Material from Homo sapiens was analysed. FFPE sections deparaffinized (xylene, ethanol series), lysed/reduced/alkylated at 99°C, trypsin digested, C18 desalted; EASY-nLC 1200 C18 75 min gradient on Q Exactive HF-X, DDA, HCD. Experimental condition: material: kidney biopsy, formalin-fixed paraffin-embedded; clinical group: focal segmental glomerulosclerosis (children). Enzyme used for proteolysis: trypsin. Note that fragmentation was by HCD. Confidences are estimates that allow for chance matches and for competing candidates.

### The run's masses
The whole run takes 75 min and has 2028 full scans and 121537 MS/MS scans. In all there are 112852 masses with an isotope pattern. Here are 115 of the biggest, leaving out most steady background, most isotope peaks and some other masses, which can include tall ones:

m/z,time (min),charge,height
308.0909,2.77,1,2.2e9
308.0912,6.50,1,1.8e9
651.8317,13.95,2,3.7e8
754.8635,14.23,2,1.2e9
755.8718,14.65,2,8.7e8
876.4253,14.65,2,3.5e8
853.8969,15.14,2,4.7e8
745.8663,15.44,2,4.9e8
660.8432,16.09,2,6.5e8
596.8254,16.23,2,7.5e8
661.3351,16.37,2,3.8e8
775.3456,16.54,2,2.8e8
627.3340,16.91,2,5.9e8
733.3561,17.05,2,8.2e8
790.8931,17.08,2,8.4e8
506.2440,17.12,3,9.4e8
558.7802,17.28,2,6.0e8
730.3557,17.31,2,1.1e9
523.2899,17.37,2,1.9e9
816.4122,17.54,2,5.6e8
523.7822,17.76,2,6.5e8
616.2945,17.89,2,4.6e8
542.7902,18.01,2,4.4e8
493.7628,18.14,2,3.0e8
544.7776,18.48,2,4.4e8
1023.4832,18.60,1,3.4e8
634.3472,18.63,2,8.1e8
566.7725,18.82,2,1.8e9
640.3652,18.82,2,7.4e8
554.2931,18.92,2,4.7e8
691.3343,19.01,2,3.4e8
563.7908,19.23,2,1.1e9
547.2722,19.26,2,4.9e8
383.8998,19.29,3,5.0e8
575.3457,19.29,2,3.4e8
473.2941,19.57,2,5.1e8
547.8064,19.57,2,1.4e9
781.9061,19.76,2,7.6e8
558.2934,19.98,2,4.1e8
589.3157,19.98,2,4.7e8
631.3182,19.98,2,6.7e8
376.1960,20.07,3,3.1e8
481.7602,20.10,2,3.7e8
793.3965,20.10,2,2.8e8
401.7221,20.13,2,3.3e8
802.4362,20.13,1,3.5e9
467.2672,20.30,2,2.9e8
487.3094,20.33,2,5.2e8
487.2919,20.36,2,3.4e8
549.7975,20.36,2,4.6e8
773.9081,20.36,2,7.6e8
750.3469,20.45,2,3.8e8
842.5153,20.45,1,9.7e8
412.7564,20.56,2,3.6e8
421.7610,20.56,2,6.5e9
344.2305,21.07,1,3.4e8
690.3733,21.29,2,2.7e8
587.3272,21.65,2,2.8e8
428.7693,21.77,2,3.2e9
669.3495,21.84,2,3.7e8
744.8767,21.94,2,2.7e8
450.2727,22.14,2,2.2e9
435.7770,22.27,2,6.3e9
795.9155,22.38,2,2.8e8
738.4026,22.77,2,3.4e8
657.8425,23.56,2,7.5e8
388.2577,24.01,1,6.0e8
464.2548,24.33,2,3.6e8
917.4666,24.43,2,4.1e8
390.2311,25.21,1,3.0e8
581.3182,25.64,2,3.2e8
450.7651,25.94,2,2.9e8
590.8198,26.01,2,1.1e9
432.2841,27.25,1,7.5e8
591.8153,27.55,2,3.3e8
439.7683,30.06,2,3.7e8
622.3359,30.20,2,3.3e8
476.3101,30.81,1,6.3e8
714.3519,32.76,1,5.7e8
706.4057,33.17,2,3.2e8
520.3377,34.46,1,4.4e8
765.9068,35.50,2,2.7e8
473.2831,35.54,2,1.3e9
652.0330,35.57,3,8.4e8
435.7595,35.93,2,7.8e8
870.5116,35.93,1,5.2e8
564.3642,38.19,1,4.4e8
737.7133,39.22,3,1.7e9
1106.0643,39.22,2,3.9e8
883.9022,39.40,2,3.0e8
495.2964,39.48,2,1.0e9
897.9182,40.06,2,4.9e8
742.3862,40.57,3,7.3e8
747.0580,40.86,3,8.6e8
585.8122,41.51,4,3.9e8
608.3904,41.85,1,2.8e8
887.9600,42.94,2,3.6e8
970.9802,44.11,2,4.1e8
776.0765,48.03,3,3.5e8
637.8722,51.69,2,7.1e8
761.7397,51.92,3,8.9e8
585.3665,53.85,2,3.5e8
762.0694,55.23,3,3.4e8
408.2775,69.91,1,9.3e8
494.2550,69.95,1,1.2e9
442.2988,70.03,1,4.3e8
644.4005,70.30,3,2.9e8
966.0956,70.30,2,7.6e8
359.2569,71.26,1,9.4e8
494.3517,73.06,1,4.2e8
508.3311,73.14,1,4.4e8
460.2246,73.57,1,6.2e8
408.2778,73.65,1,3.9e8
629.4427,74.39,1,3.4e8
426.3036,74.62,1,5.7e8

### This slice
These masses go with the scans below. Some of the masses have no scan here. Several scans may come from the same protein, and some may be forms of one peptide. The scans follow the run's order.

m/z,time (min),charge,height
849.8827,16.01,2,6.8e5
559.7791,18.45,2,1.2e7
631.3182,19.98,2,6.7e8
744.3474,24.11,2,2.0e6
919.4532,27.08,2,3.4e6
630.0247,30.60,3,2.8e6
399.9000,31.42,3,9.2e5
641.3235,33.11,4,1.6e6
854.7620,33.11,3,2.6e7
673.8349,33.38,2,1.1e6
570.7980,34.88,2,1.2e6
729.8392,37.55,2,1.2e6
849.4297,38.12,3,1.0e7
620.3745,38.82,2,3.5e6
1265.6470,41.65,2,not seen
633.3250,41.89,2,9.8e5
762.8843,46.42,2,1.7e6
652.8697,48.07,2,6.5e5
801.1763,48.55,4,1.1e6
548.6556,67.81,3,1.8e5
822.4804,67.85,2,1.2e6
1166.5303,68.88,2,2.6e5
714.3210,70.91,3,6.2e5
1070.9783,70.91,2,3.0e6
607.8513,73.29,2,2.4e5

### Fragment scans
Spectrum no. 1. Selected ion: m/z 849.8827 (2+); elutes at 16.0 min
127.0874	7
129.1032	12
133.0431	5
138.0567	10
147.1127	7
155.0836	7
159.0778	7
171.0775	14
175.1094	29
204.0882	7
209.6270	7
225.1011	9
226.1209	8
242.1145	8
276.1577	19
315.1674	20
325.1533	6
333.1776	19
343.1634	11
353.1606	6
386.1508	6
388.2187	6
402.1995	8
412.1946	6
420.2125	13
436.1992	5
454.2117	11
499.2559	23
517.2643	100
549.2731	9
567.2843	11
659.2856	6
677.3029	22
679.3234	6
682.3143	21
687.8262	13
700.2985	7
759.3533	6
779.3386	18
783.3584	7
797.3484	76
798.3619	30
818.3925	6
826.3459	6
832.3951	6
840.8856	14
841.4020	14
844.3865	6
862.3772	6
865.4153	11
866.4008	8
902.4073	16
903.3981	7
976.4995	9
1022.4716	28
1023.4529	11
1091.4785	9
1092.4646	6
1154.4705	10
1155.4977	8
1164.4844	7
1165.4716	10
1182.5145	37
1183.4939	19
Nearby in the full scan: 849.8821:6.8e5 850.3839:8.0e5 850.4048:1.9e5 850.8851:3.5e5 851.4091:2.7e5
Explained peaks: y1 +K(fo) 175.11, y2 +T 276.16, y3 +G 333.18, y4 +S 420.21, y5 +P 517.26, y6 +C(cam) 677.30, y8 +PQ 902.41, b2 +HS 225.10, b3 +Q 353.16, b4 +T 454.21, b5 +I 567.28, b6 +D 682.31, b7 +D 797.35, b9 +PQ 1022.47, b10 +C(cam) 1182.51, y3-H2O 315.17, y4-H2O 402.20, y5-H2O 499.26, y6-H2O 659.29, b4-H2O 436.20, b5-H2O 549.27, b7-H2O 779.34, b10-H2O 1164.48, b10-NH3 1165.47, parent-H2O++ 840.89, internal GT 159.08, internal PQ 226.12, internal PSG 242.11, internal PSGT 343.16, internal PQC(cam) 386.15, imm C(cam) 133.04
First choice: HSQTIDDPQC(cam)PSGTK(fo) [toss-up, 55%]; alternatively HSQTIDDPQC(cam)PSGT(fo)K [long shot, 35%]
The fragments leave the site open.
Protein: Collagen alpha-1(IV) chain (COL4A1, P02462)

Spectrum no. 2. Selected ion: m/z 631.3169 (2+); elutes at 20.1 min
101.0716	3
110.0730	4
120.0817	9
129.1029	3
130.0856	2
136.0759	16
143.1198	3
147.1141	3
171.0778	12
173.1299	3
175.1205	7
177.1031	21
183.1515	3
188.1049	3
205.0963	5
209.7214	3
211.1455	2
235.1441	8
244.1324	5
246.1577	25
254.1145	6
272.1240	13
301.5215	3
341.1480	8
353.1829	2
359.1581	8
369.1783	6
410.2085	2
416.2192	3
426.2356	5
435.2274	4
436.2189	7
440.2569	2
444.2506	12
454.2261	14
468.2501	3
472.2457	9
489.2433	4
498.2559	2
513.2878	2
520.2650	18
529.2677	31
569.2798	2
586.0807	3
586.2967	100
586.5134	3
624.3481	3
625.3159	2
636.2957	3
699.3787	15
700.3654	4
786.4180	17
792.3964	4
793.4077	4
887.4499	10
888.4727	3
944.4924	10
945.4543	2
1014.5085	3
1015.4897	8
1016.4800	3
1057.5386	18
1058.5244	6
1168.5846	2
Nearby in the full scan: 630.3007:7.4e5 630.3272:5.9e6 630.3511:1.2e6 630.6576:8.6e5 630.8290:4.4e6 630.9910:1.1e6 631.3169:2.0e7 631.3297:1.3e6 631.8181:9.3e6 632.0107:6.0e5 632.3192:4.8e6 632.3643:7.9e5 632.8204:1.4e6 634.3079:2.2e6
Explained peaks: y1 +R 175.12, y4 +PSG 416.22, y6 +P(ox)G 586.30, y7 +L 699.38, y8 +S 786.42, y9 +T 887.45, y10 +G 944.49, y11 +P(ox) 1057.54, y11++ 529.27, b2 +GF 205.10, y9-H2O++ 435.23, y11-H2O++ 520.27, a2 177.10, internal P(ox)G 171.08, internal P(ox)GT-H2O 254.11, internal P(ox)GT 272.12, internal P(ox)GTS 359.16, imm F 120.08
First choice: GFP(ox)GTSLP(ox)GPSGR [toss-up, 50%]; alternatively GFP(ox)GTSLPGP(ox)SGR [long shot, 25%]
The fragments leave the site open.
Protein: Collagen alpha-1(IV) chain (COL4A1, P02462), if the peptide is right

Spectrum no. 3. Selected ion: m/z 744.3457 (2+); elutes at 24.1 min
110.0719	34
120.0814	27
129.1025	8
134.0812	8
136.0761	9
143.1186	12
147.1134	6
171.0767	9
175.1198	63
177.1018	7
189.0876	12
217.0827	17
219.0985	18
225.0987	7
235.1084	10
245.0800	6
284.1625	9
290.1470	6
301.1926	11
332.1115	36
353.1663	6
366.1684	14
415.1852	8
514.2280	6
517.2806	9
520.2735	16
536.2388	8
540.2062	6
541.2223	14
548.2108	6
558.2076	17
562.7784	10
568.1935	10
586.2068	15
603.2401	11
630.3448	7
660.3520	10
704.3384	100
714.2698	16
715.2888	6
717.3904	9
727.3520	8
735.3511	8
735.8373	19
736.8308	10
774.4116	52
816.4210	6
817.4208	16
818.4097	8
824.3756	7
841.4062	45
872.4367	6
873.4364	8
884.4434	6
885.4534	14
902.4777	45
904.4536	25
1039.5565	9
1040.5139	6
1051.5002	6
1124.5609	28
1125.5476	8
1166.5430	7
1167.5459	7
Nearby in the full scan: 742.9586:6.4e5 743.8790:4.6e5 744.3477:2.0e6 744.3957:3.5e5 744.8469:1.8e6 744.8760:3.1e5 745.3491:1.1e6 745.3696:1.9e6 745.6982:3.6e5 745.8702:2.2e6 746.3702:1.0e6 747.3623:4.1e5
Explained peaks: y1 +R 175.12, y2 +D 290.15, y4 +QV 517.28, y5 +I 630.34, y6 +S 717.39, y7 +G 774.41, y8 +Q 902.48, y9++ +H 520.27, b5 586.21, b6 +Q 714.27, y8-H2O 884.44, y8-NH3 885.45, b5-H2O 568.19, b10-H2O++ 541.22, parent-NH3++ 735.84, imm H 110.07, imm F 120.08
First choice: C(pyrocam)AFSHQGSIQVDR [likely, 65%]
Protein: Cytochrome P450 4A11 (CYP4A11, Q02928), if the peptide is right

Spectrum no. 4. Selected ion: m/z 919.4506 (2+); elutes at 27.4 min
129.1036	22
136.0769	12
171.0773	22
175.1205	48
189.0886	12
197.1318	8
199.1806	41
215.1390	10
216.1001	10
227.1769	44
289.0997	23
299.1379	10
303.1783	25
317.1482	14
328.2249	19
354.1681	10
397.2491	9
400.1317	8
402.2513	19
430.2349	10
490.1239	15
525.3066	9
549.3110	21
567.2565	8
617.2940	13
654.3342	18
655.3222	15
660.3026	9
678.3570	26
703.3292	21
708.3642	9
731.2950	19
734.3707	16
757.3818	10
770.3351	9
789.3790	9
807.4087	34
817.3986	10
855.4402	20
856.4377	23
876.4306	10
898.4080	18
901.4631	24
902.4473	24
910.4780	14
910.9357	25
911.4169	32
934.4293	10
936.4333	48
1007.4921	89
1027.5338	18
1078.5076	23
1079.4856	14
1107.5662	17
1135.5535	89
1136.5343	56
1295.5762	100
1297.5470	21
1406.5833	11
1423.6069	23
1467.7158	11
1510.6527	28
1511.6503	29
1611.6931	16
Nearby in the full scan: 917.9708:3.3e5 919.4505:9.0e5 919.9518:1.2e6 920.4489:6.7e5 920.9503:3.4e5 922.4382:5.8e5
Explained peaks: y1 +R 175.12, y2 +Q 303.18, y3 +V 402.25, y4 +F 549.31, y5 +E 678.36, y6 +E 807.41, y7 +E 936.43, y8 +A 1007.49, y9 +A 1078.51, y10 +G 1135.55, y11 +C(cam) 1295.58, y12 +Q 1423.61, y13 +S 1510.65, y14 +T 1611.69, b2 +LL 227.18, b3 +T 328.22, b9 902.45, y6-H2O 789.38, y12-NH3 1406.58, y12-H2O++ 703.33, b4-H2O 397.25, b5-H2O 525.31, a2 199.18, parent-NH3++ 910.94, internal TS-H2O 171.08, internal TS 189.09, internal LT 215.14, internal SQ 216.10, internal QC(cam) 289.10, internal TSQ-H2O 299.14, internal TSQ 317.15, internal LTSQ 430.23, y13 isotope 1511.65
First choice: LLTSQC(cam)GAAEEEFVQR [near certain, 99%]
Protein: Small ribosomal subunit protein uS9m (MRPS9, P82933)

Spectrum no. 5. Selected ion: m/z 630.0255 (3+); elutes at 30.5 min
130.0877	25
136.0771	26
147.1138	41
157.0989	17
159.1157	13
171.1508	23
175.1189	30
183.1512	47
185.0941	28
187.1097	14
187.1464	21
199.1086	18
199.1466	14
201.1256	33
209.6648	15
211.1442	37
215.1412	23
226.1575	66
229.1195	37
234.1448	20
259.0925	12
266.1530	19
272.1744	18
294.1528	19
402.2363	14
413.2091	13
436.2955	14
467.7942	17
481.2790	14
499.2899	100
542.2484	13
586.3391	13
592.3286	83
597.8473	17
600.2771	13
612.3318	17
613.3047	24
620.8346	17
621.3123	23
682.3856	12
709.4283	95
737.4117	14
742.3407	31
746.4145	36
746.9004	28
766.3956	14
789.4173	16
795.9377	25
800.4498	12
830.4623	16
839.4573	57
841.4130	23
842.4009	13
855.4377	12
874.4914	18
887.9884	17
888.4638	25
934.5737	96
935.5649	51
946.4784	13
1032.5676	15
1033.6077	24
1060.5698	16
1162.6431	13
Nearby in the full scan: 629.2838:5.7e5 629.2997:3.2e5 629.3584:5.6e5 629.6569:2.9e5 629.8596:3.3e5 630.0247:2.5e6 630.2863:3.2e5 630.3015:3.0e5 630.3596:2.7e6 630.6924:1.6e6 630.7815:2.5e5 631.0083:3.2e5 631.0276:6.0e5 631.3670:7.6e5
Explained peaks: y1 +K 147.11, y2 +S 234.14, y4 +PA 402.24, y5 +P 499.29, y7 +PL 709.43, y9 +PK 934.57, y9++ 467.79, y14++ 746.41, y15++ +V 795.94, y16++ +S 839.46, y17++ +P 887.99, y17+++ 592.33, b2 +LP 211.14, y1-NH3 130.09, y5-H2O 481.28, y14-H2O++ 737.41, y16-H2O++ 830.46, a2 183.15, internal PPA 266.15, internal PKPL 436.30, internal PSVEE 542.25
First choice: LPSVEEAEVPKPLPPASK [near certain, 99%]
Protein: Ladinin-1 (LAD1, O00515)

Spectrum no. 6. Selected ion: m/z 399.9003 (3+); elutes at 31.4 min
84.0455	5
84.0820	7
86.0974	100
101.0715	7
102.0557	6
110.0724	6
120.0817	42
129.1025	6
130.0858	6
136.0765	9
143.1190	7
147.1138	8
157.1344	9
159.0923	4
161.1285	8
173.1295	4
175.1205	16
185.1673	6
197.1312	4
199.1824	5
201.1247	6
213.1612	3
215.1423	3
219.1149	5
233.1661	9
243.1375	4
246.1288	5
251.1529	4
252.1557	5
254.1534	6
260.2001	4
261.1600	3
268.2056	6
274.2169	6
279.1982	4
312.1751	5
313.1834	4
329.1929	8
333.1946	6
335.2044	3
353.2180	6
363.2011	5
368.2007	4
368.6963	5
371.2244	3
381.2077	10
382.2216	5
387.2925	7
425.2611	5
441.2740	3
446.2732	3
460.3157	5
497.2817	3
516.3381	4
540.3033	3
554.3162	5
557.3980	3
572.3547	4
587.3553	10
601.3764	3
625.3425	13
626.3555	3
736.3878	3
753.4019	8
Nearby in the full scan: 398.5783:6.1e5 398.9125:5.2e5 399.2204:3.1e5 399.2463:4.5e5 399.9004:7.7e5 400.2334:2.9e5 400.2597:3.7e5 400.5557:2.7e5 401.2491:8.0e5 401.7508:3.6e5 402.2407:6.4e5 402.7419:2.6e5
Explained peaks: y1 +R 175.12, y2 +H 312.18, y3 +I 425.26, y5 +AE 625.34, y6 +Q 753.40, b2 +LF 261.16, y6-H2O++ 368.20, y6-NH3++ 368.70, a2 233.17, internal FA 219.11, internal IH 251.15, imm E-H2O 84.05, imm L/I 86.10, imm Q 101.07, imm E 102.06, imm H 110.07, imm F 120.08
First choice: LFALQAEIHR [near certain, 99%]
Protein: WD repeat-containing protein 91 (WDR91, A4D1P6)

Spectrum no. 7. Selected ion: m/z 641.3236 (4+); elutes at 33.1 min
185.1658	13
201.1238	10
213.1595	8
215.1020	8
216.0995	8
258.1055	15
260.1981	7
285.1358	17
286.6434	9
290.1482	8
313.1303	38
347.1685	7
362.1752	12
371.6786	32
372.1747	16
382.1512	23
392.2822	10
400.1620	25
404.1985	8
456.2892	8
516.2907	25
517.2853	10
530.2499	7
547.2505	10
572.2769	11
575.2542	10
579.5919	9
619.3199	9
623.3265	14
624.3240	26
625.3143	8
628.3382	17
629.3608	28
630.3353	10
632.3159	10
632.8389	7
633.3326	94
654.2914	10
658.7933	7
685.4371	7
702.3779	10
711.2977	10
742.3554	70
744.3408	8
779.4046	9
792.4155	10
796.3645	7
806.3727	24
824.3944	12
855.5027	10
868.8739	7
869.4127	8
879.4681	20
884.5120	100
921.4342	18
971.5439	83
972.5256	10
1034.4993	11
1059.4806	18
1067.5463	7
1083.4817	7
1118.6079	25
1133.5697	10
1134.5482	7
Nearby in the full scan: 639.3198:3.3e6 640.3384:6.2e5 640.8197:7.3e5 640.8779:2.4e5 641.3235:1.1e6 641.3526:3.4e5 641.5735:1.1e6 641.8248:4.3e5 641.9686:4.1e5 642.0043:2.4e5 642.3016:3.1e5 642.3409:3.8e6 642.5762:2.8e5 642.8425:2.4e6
Explained peaks: y2 +DR 290.15, y3 +G 347.17, y5 +PQ 572.28, y5++ 286.64, y7 +P(ox)G 742.36, y7++ 371.68, y10 +P(ox)GF 1059.48, y10++ 530.25, y13++ +P(ox)GS 658.79, b2 +IV 213.16, b12 1133.57, a2 185.17
First choice: IVPLP(ox)GP(ox)P(ox)GAEGLP(ox)GSP(ox)GFP(ox)GPQGDR [long shot, 20%]; alternatively IVP(ox)LP(ox)GPP(ox)GAEGLP(ox)GSP(ox)GFP(ox)GPQGDR [long shot, 15%]
The fragments leave the site open.
Protein: Collagen alpha-1(IV) chain (COL4A1, P02462), if the peptide is right

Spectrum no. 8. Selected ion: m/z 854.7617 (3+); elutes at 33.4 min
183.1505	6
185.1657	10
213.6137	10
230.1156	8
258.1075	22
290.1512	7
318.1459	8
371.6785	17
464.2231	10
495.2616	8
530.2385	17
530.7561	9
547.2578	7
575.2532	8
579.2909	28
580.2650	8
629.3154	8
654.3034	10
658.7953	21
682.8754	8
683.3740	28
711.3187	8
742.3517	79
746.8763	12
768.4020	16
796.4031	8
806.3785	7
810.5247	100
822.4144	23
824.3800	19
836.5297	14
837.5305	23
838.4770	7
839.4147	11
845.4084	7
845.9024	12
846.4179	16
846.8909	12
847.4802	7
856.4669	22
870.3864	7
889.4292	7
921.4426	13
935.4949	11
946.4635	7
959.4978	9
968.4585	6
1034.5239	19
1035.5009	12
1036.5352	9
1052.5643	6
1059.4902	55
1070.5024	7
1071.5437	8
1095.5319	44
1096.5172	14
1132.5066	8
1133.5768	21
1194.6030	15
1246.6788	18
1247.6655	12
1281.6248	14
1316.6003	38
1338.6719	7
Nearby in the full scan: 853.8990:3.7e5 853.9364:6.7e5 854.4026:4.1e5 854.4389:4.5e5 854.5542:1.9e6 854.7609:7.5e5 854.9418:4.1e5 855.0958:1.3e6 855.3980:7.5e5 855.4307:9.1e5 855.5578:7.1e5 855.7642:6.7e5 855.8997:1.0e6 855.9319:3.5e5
Explained peaks: y2 +DR 290.15, y6 629.32, y7 +P(ox) 742.35, y7++ 371.68, y8 +F 889.43, y10 +P(ox)G 1059.49, y10++ 530.24, y13 +P(ox)GS 1316.60, y13++ 658.80, y22++ 1070.50, b12 1133.58, b13 +L 1246.68, a2 185.17, internal GAE 258.11, internal P(ox)GF 318.15, internal P(ox)GSP(ox)GF 575.25
First choice: IVPLP(ox)GP(ox)P(ox)GAEGLP(ox)GSP(ox)GFP(ox)GPQGDR [long shot, 20%]; alternatively IVP(ox)LP(ox)GPP(ox)GAEGLP(ox)GSP(ox)GFP(ox)GPQGDR [long shot, 10%]
The fragments leave the site open.
Protein: Collagen alpha-1(IV) chain (COL4A1, P02462), if the peptide is right

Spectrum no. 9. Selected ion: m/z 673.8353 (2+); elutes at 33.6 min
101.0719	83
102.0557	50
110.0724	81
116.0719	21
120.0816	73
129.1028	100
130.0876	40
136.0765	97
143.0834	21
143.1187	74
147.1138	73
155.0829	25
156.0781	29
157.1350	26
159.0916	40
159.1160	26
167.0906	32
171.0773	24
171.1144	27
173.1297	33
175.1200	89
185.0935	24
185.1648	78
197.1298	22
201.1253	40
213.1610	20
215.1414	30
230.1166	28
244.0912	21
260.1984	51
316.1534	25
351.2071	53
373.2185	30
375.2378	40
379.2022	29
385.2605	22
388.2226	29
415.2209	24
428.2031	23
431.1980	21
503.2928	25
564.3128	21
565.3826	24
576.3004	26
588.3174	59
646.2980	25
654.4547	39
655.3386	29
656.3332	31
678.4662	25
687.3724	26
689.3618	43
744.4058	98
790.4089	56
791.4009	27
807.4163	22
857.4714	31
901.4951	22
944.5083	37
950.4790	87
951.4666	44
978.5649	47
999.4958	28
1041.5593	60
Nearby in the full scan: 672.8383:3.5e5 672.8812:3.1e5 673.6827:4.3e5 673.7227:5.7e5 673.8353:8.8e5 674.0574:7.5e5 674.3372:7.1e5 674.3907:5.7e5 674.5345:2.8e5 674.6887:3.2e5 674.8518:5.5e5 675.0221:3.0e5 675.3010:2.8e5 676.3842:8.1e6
Explained peaks: y1 +R 175.12, y3 +SL 375.24, y4 +Q 503.29, y5 +W 689.36, y6 +T 790.41, b4-H2O 379.20, a1 102.06, imm Q 101.07, imm W 159.09
First choice: EPGLC(cam)TWQSLR [likely, 80%]
Protein: Metalloproteinase inhibitor 1 (TIMP1, P01033), if the peptide is right

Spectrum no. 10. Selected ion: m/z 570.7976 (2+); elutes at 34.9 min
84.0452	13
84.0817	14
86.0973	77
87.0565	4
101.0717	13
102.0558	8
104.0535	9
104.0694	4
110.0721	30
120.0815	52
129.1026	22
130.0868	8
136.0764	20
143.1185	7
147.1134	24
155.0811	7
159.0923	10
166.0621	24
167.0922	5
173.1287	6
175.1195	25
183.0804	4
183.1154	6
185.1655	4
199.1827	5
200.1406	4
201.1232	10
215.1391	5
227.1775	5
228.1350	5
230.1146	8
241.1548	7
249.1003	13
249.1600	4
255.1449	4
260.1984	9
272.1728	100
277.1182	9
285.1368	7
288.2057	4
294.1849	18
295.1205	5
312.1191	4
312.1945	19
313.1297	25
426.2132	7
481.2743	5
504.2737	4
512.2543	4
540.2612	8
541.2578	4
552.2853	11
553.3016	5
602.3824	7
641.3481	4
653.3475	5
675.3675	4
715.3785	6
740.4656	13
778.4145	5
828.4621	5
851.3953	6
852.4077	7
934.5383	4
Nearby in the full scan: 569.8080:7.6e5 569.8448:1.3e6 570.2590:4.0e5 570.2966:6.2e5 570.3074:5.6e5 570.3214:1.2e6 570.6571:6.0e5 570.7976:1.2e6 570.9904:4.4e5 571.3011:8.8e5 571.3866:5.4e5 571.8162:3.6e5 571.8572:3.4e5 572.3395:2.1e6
Explained peaks: y1 +R 175.12, y2 +P 272.17, y6 715.38, y7 +L 828.46, b1 +(fo)-H 166.06, b2 +F 313.13, b3 +L 426.21, b4 +N 540.26, b5 +I 653.35, y2-NH3 255.14, b2-H2O 295.12, a2 285.14, internal LN-CO 200.14, internal IT 215.14, internal LN 228.14, imm L/I 86.10, imm N 87.06, imm H 110.07, imm F 120.08
First choice: (fo)-HFLNITDPR [very likely, 85%]
Protein: Sideroflexin-2 (SFXN2, Q96NB2)

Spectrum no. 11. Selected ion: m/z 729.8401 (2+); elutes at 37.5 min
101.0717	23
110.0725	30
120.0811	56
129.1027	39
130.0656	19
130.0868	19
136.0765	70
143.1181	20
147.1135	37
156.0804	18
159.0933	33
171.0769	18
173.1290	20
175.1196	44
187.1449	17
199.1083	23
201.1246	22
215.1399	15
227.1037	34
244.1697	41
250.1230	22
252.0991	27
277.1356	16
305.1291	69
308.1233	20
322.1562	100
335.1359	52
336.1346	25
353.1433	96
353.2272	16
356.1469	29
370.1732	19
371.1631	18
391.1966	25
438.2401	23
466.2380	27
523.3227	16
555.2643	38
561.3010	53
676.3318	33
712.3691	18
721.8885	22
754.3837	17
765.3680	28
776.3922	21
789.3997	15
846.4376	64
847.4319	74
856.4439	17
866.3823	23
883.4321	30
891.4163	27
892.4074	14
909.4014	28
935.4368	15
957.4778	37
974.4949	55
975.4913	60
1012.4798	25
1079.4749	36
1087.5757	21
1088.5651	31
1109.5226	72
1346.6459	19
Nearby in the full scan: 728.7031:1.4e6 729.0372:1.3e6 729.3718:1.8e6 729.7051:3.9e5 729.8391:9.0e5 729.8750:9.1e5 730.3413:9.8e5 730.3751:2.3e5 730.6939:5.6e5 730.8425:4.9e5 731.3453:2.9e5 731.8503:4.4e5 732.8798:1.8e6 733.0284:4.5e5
Explained peaks: y1 +K 147.11, y2 +P 244.17, y6 754.38, y7 +E 883.43, y8 +E 1012.48, y9 +P 1109.52, y9++ 555.26, y1-H2O 129.10, y1-NH3 130.09, y7-NH3 866.38, a2 322.16, internal PEE 356.15, imm F 120.08, imm Y 136.08, imm W 159.09
First choice: WYPEEYEFAPK [near certain, 99%]
Protein: Oligoribonuclease, mitochondrial (REXO2, Q9Y3B8)

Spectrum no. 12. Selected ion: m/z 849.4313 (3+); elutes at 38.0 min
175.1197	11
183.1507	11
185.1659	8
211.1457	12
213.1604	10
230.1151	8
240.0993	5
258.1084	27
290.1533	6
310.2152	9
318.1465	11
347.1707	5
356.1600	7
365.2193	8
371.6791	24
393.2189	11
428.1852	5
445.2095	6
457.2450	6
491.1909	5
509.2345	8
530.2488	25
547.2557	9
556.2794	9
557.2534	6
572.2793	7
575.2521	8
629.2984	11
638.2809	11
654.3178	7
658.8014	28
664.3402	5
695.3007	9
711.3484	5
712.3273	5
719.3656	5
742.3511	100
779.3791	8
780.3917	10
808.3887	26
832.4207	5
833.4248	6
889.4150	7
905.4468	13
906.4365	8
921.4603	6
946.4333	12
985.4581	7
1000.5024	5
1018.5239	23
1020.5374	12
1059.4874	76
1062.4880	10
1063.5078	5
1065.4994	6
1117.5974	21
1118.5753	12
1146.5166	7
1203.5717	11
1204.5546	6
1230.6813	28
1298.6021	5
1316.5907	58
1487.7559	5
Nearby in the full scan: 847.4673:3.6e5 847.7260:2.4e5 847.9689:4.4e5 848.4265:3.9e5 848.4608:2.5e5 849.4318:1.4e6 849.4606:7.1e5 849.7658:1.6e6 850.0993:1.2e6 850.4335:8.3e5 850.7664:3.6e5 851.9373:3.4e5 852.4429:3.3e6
Explained peaks: y1 +R 175.12, y3 +GD 347.17, y5 +PQ 572.28, y6 +G 629.30, y7 +P(ox) 742.35, y7++ 371.68, y8 +F 889.42, y8++ 445.21, y9 +G 946.43, y10 +P(ox) 1059.49, y10++ 530.25, y11 +S 1146.52, y13 +P(ox)G 1316.59, y13++ 658.80, y22++ 1062.49, b2 +IV 213.16, b3 +P 310.22, b12 1117.60, b13 +L 1230.68, b16 +P(ox)GS 1487.76, a2 185.17, internal PL-CO 183.15, internal PL 211.15, internal GAE-H2O 240.10, internal GAE 258.11, internal P(ox)GF 318.15, internal P(ox)GPP(ox)GA 509.23, internal P(ox)GSP(ox)GF 575.25
First choice: IVPLP(ox)GPP(ox)GAEGLP(ox)GSP(ox)GFP(ox)GPQGDR [toss-up, 55%]; alternatively IVPLPGP(ox)P(ox)GAEGLP(ox)GSP(ox)GFP(ox)GPQGDR [long shot, 10%]
The fragments leave the site open.
Protein: Collagen alpha-1(IV) chain (COL4A1, P02462), if the peptide is right

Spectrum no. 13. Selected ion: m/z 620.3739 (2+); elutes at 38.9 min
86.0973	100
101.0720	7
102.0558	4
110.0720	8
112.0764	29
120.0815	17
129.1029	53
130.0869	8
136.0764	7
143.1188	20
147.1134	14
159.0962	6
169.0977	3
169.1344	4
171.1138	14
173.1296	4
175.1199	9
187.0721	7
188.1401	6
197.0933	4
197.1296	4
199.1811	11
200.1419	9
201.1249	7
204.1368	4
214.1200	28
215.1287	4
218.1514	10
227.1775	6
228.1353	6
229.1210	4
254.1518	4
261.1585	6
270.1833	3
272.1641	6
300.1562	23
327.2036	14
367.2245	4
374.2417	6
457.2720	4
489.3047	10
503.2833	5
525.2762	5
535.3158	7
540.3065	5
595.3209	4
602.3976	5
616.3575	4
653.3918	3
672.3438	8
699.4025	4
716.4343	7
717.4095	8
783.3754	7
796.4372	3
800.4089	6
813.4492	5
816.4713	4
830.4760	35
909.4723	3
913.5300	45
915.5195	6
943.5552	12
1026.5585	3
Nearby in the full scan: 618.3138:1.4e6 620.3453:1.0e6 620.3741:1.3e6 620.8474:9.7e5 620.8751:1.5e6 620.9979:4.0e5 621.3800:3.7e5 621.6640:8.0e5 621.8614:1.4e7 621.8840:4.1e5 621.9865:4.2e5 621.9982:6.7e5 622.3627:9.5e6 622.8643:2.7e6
Explained peaks: y1 +K 147.11, y2 +G 204.14, y3 +G 261.16, y4 +L 374.24, y5 +E 503.28, y6 +L 616.36, y7 +T 717.41, y8 +V 816.47, y9 +P 913.53, y9++ 457.27, y10++ +K(fo) 535.32, b2 +GI 171.11, b3 +K(fo) 327.20, y1-H2O 129.10, y1-NH3 130.09, y7-H2O 699.40, a2 143.12, internal LGG 228.14, internal ELG 300.16, internal PVTLE 540.31, internal PVTLEL 653.39, imm L/I 86.10, imm E 102.06
First choice: GIK(fo)PVTLELGGK [very likely, 90%]
Protein: 4-trimethylaminobutyraldehyde dehydrogenase (ALDH9A1, P49189)

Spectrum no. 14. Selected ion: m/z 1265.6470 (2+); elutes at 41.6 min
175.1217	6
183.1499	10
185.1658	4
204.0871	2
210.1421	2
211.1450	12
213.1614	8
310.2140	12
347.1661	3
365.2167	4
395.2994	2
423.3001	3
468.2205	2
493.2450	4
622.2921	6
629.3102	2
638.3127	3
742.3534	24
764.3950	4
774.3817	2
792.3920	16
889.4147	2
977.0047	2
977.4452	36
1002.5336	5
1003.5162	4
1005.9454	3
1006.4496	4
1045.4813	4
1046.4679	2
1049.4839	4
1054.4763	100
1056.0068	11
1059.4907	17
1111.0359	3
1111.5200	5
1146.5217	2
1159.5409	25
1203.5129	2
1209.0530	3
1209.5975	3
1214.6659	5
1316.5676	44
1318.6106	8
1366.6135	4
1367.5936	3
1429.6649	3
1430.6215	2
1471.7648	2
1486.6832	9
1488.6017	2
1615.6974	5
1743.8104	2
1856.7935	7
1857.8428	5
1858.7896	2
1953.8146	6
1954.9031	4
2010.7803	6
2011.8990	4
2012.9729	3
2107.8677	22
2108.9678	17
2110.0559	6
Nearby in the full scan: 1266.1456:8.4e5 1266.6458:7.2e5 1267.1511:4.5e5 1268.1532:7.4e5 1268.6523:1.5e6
Explained peaks: y1 +R 175.12, y3 +GD 347.17, y6 +GPQ 629.31, y7 +P(ox) 742.35, y8 +F 889.41, y10 +P(ox)G 1059.49, y11 +S 1146.52, y13 +P(ox)G 1316.57, y14 +L 1429.66, y15 +G 1486.68, y18 +GAE 1743.81, y20++ +PP(ox) 977.45, y21++ +G 1005.95, y22++ +P 1054.48, y23++ +L 1111.04, y24++ +P 1159.54, b2 +IV 213.16, b3 +P 310.21, b4 +L 423.30, b13 1214.67, b16 +P(ox)GS 1471.76, y22-H2O++ 1045.48, a2 185.17, a4 395.30, internal PL-CO 183.15, internal PL 211.15, internal PLPG 365.22, y21++ isotope 1006.45
First choice: IVPLPGPP(ox)GAEGLP(ox)GSP(ox)GFP(ox)GPQGDR [toss-up, 60%]; alternatively IVPLP(ox)GPPGAEGLP(ox)GSP(ox)GFP(ox)GPQGDR [long shot, 5%]
The fragments leave the site open.
Protein: Collagen alpha-1(IV) chain (COL4A1, P02462), if the peptide is right

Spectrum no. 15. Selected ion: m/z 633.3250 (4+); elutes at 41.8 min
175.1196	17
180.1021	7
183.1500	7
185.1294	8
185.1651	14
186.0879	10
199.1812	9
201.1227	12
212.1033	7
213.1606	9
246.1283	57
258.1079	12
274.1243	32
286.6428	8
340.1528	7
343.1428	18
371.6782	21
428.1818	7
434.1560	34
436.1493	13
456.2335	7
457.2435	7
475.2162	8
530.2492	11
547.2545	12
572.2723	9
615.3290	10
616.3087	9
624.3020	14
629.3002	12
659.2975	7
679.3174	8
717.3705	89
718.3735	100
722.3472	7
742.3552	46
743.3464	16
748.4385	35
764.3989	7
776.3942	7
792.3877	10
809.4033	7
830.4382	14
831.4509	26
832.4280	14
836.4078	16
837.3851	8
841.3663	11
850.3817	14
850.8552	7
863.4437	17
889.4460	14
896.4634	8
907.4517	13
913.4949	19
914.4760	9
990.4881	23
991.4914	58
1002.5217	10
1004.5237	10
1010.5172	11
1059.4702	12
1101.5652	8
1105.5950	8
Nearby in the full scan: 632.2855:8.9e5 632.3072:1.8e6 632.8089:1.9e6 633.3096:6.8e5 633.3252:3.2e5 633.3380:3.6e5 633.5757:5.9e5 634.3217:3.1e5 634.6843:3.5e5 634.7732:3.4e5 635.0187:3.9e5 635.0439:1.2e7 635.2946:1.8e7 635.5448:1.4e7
Explained peaks: y1 +R 175.12, y5 572.27, y5++ 286.64, y6 +G 629.30, y7 +P(ox) 742.36, y7++ 371.68, y10 +P(ox)GF 1059.47, y10++ 530.25, b2 +IV 213.16, a2 185.17
First choice: IVPLP(ox)GPP(ox)GAEGLPGSP(ox)GFP(ox)GPQGDR [long shot, 10%]; alternatively IVPLP(ox)GPPGAEGLP(ox)GSP(ox)GFP(ox)GPQGDR [long shot, 10%]; alternatively IVPLPGPP(ox)GAEGLP(ox)GSP(ox)GFP(ox)GPQGDR [long shot, 10%]
The fragments leave the site open.
Protein: Collagen alpha-1(IV) chain (COL4A1, P02462), if the peptide is right

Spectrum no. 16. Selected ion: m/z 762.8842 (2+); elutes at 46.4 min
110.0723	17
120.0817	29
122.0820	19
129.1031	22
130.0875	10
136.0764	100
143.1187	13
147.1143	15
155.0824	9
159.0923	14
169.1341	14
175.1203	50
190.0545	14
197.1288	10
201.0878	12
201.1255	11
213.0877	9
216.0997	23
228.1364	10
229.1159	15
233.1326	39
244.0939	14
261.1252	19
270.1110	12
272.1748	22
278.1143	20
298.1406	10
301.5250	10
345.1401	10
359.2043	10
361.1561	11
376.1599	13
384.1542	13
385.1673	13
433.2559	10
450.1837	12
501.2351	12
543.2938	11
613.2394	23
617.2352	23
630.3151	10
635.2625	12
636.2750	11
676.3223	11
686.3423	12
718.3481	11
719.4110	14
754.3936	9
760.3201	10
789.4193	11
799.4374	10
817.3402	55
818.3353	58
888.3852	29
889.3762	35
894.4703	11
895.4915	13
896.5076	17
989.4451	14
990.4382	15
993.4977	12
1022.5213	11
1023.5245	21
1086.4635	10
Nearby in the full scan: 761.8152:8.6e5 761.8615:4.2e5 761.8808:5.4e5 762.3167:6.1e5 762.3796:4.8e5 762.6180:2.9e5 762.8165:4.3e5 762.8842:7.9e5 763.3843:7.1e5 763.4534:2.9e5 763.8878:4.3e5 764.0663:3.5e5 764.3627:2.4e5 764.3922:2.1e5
Explained peaks: none
First choice: not identified

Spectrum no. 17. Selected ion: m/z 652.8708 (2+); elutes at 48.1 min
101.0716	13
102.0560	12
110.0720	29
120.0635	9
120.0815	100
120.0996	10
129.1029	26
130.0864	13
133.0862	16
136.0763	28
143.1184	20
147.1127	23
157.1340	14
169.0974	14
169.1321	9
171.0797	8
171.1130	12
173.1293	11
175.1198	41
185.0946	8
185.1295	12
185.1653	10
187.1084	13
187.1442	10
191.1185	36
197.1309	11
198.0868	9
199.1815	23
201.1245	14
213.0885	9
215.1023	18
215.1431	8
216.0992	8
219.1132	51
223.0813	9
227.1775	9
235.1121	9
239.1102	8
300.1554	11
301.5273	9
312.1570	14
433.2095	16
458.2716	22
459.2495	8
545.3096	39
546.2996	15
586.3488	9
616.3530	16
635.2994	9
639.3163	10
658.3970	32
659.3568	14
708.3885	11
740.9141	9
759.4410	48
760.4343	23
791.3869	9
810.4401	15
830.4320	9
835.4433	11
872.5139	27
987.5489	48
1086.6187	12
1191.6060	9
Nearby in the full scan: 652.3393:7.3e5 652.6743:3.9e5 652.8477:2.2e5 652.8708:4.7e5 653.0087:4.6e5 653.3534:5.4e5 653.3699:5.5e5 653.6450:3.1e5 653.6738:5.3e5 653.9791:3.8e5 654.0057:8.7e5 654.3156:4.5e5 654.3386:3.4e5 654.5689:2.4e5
Explained peaks: y1 +R 175.12, y4 +PSV 458.27, y5 +S 545.31, y6 +L 658.40, y7 +T 759.44, y8 +L 872.51, y9 +D 987.55, y10 +V 1086.62, b2 +AF 219.11, b4 +VD 433.21, b5 +L 546.30, b7 +TL 760.43, a2 191.12, internal SV-H2O 169.10, internal LS-CO 173.13, internal SP 185.09, internal SV 187.11, internal LS 201.12, internal VD 215.10, imm F 120.08
First choice: AFVDLTLSPSVR [near certain, 99%]
Protein: Solute carrier family 12 member 9 (SLC12A9, Q9BXP2)

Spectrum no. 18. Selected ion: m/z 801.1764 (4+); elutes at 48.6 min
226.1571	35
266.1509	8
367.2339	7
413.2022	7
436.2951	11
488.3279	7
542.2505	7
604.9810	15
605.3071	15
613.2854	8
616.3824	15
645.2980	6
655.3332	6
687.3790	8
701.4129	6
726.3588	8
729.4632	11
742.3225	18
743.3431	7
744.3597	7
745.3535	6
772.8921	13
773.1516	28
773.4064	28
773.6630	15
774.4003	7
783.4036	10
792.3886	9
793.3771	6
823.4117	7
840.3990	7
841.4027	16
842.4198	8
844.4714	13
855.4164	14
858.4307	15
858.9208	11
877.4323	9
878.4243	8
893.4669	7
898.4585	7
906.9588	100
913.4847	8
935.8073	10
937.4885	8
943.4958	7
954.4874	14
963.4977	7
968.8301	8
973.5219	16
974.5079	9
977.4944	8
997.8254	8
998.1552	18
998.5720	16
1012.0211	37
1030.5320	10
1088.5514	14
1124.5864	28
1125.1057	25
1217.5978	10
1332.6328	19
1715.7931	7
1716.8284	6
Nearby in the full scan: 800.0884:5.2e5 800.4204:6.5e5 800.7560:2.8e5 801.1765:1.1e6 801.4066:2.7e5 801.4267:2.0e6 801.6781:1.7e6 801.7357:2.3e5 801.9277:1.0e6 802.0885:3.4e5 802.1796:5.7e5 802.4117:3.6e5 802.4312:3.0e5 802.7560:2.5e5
Explained peaks: y4 488.33, y5 +Q 616.38, y6 +I 729.46, y8 +ED 973.52, y9 +D 1088.55, y10 +E 1217.60, y11 +D 1332.63, y15++ 858.43, y16++ +P 906.96, y16+++ 604.98, y17++ +L 963.50, y18++ +P 1012.02, y20++ +PK 1124.59, y25+++ 935.81, y26+++ +V 968.83, y27+++ +S 997.83, b6 655.33, b7 +A 726.36, b8 +E 855.42, b9 +V 954.49, internal PK 226.16, internal PPA 266.15, internal PSVE 413.20, internal PKPL 436.30, internal PSVEE 542.25, internal PSVEEA 613.29, y27+++ isotope 998.16
First choice: LPSVEEAEVPKPLPPASKDEDEDIQSILR [near certain, 99%]
Protein: Ladinin-1 (LAD1, O00515)

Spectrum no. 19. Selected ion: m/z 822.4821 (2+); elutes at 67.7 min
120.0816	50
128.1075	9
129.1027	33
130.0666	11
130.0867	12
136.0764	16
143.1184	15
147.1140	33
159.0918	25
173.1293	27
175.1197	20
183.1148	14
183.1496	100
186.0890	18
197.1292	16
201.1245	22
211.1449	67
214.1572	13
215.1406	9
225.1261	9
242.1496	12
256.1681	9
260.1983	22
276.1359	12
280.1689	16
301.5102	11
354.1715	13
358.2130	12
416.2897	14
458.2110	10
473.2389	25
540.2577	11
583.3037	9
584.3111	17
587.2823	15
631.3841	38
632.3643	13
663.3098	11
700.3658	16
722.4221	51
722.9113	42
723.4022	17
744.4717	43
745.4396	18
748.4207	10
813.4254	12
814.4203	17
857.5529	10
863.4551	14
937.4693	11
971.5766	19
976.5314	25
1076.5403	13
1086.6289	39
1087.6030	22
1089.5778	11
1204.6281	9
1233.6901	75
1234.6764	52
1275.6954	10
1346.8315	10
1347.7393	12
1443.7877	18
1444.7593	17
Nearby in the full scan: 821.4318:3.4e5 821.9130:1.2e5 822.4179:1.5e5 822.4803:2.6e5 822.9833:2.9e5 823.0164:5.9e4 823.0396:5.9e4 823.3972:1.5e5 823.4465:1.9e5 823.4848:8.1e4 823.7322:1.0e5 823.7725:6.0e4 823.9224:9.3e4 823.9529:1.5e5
Explained peaks: y1 +K 147.11, y2 +L 260.20, y4 +GV 416.29, y6 +SQ 631.38, y7 +I 744.47, y8 +I 857.55, y10 +DN 1086.63, y11 +F 1233.69, y13++ +PI 722.42, b2 +VT 201.12, y1-H2O 129.10, y1-NH3 130.09, b2-H2O 183.11, b3-H2O 280.17, a2 173.13, internal PIF 358.21, imm F 120.08
First choice: VTPIFDNIISQGVLK [near certain, 99%]
Protein: Renin (REN, P00797)

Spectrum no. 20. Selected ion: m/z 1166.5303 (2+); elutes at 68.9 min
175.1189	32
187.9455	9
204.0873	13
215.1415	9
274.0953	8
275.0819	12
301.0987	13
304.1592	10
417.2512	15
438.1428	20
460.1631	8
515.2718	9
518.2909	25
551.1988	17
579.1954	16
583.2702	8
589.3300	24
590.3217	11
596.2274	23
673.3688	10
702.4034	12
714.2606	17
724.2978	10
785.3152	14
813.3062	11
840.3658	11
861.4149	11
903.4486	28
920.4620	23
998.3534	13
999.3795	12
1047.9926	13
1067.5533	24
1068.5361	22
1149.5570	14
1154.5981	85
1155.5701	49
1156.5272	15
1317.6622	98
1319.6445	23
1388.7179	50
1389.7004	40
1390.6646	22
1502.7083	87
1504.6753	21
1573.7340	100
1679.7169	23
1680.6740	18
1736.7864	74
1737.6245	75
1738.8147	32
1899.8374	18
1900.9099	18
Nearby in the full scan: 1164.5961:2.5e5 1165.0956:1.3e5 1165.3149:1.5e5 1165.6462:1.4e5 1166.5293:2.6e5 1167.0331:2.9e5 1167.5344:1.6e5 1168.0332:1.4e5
Explained peaks: y1 +R 175.12, y2 +E 304.16, y3 +I 417.25, y4 +T 518.29, y5 +A 589.33, y6 +L 702.40, y8 +FW(diox) 1067.55, y9 +S 1154.60, y10 +Y 1317.66, y12 +NA 1502.71, y13 +A 1573.73, y7-NH3 903.45, b3-H2O 301.10, b5-NH3 579.20, b9-NH3 998.35, internal C(cam)N 275.08, internal C(cam)NY 438.14
First choice: GTC(cam)NYYANAYSFW(diox)LATIER [very likely, 90%]
Protein: Collagen alpha-1(IV) chain (COL4A1, P02462)

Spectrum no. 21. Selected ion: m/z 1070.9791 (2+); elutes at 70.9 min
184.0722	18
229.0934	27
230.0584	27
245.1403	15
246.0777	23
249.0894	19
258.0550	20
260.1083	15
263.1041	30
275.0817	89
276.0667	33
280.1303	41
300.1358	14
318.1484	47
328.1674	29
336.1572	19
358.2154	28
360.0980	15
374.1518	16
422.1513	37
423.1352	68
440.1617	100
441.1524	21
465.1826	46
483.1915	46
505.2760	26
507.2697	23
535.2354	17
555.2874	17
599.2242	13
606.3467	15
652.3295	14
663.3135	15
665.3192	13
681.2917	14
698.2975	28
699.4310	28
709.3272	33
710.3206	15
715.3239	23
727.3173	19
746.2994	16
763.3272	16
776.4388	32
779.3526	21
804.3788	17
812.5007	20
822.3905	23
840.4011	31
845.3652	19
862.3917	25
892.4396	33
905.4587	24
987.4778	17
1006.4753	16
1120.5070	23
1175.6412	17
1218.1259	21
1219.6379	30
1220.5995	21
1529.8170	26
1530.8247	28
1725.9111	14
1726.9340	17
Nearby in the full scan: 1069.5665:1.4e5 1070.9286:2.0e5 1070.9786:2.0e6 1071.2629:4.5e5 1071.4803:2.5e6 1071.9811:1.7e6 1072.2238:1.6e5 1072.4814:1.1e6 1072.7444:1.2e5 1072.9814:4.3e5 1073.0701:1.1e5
Explained peaks: y2 +NF 280.13, y3 +C(cam) 440.16, b3 +FST 336.16, b4 +M(ox) 483.19, b6 +PF 727.32, b7 +L 840.40, b8 +F 987.48, y2-NH3 263.10, y3-H2O 422.15, y3-NH3 423.14, b3-H2O 318.15, b4-H2O 465.18, b6-CH4SO 663.31, b7-H2O 822.39, internal PFL 358.22, internal NVC(cam) 374.15, internal LFC(cam)N 535.24, internal PFLFC(cam) 665.32
First choice: FSTM(ox)PFLFC(cam)NINNVC(cam)NF [very likely, 90%]
Protein: Collagen alpha-1(IV) chain (COL4A1, P02462)

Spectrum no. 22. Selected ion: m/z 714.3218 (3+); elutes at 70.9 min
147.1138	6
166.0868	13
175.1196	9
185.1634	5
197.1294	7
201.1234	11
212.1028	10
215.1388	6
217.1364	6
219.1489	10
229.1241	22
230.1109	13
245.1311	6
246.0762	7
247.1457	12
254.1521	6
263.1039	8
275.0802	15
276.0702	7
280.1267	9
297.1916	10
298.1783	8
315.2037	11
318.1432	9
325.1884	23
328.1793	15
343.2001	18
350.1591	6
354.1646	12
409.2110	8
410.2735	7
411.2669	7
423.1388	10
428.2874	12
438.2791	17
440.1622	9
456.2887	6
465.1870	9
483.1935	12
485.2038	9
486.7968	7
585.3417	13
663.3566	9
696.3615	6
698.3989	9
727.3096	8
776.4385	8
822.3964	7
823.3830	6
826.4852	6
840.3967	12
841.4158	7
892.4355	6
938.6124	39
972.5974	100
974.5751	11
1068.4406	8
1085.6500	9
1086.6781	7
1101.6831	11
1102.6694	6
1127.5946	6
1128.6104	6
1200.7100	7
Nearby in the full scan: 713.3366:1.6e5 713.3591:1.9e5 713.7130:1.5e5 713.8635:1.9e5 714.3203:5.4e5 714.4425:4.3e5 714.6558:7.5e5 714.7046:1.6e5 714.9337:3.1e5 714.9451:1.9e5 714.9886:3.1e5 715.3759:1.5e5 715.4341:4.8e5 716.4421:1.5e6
Same neutral mass as scan 21, at another charge and at about the same time. Recurring here: that scan's b4, b6, b7, y2 and y3.
Explained peaks: y1 +F 166.09, y2 +N 280.13, y3 +C(cam) 440.16, b4 483.19, b6 +PF 727.31, b7 +L 840.40, y2-NH3 263.10, y3-NH3 423.14, b3-H2O 318.14, b4-H2O 465.19, b7-H2O 822.40
First choice: FSTM(ox)PFLFC(cam)NINNVC(cam)NF [very likely, 90%]
Protein: Collagen alpha-1(IV) chain (COL4A1, P02462)

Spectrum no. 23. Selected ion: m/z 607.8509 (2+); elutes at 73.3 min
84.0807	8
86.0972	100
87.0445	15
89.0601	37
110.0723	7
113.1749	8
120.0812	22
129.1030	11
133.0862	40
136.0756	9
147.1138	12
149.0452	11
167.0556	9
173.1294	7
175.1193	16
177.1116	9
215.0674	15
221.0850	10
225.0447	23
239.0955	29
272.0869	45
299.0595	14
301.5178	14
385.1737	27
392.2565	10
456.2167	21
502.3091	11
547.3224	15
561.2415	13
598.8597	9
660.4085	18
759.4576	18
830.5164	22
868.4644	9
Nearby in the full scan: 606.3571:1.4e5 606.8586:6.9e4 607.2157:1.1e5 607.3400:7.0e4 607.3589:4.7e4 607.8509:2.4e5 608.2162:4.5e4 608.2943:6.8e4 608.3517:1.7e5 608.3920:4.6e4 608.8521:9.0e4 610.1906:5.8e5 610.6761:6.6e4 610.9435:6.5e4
Explained peaks: y1 +K 147.11, y5 547.32, y6 +I 660.41, y8 +AV 830.52, b2 +(fo)-AD 215.07, b3 +G 272.09, b4 +L 385.17, b5 +A 456.22, y1-H2O 129.10, imm K-NH3 84.08, imm L/I 86.10
First choice: (fo)-ADGLAVIGVLMK [very likely, 90%]
Protein: Carbonic anhydrase 1 (CA1, P00915)

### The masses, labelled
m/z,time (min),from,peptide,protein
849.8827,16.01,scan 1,HSQTIDDPQC(cam)PSGTK(fo) (site uncertain),COL4A1
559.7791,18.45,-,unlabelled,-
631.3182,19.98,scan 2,GFP(ox)GTSLP(ox)GPSGR (only a guess),"COL4A1, if the peptide is right"
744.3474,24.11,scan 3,C(pyrocam)AFSHQGSIQVDR (uncertain),"CYP4A11, if the peptide is right"
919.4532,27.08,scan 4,LLTSQC(cam)GAAEEEFVQR,MRPS9
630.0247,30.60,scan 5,LPSVEEAEVPKPLPPASK,LAD1
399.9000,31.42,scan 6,LFALQAEIHR,WDR91
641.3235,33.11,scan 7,IVPLP(ox)GP(ox)P(ox)GAEGLP(ox)GSP(ox)GFP(ox)GPQGDR (only a guess),"COL4A1, if the peptide is right"
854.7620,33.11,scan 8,IVPLP(ox)GP(ox)P(ox)GAEGLP(ox)GSP(ox)GFP(ox)GPQGDR (only a guess),"COL4A1, if the peptide is right"
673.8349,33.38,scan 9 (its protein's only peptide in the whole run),EPGLC(cam)TWQSLR (uncertain),"TIMP1, if the peptide is right (rests on one peptide)"
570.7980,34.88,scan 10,(fo)-HFLNITDPR,SFXN2
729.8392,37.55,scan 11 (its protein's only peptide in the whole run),WYPEEYEFAPK,REXO2 (rests on one peptide)
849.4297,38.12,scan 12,IVPLP(ox)GPP(ox)GAEGLP(ox)GSP(ox)GFP(ox)GPQGDR (uncertain),"COL4A1, if the peptide is right"
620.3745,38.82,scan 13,GIK(fo)PVTLELGGK,ALDH9A1
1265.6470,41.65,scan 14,IVPLPGPP(ox)GAEGLP(ox)GSP(ox)GFP(ox)GPQGDR (uncertain),"COL4A1, if the peptide is right"
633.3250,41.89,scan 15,IVPLP(ox)GPP(ox)GAEGLPGSP(ox)GFP(ox)GPQGDR (only a guess),"COL4A1, if the peptide is right"
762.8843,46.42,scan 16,unlabelled,-
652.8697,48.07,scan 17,AFVDLTLSPSVR,SLC12A9
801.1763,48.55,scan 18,LPSVEEAEVPKPLPPASKDEDEDIQSILR,LAD1
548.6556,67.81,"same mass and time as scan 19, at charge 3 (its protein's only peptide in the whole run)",VTPIFDNIISQGVLK,REN (rests on one peptide)
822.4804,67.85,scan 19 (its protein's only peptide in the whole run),VTPIFDNIISQGVLK,REN (rests on one peptide)
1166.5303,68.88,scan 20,GTC(cam)NYYANAYSFW(diox)LATIER,COL4A1
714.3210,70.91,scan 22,FSTM(ox)PFLFC(cam)NINNVC(cam)NF,COL4A1
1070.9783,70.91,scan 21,FSTM(ox)PFLFC(cam)NINNVC(cam)NF,COL4A1
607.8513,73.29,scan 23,(fo)-ADGLAVIGVLMK,CA1

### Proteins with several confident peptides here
- Scans 1, 20, 21 and 22: 3 peptides of Collagen alpha-1(IV) chain (COL4A1, P02462). These scans cover residues 1451-1465, 1497-1513 and 1620-1638 of its 1669 residues. Scans 2, 7, 8, 12, 14 and 15 may belong here too.
- Scans 5 and 18: 2 peptides of Ladinin-1 (LAD1, O00515). These scans cover residues 62-90 of its 517 residues.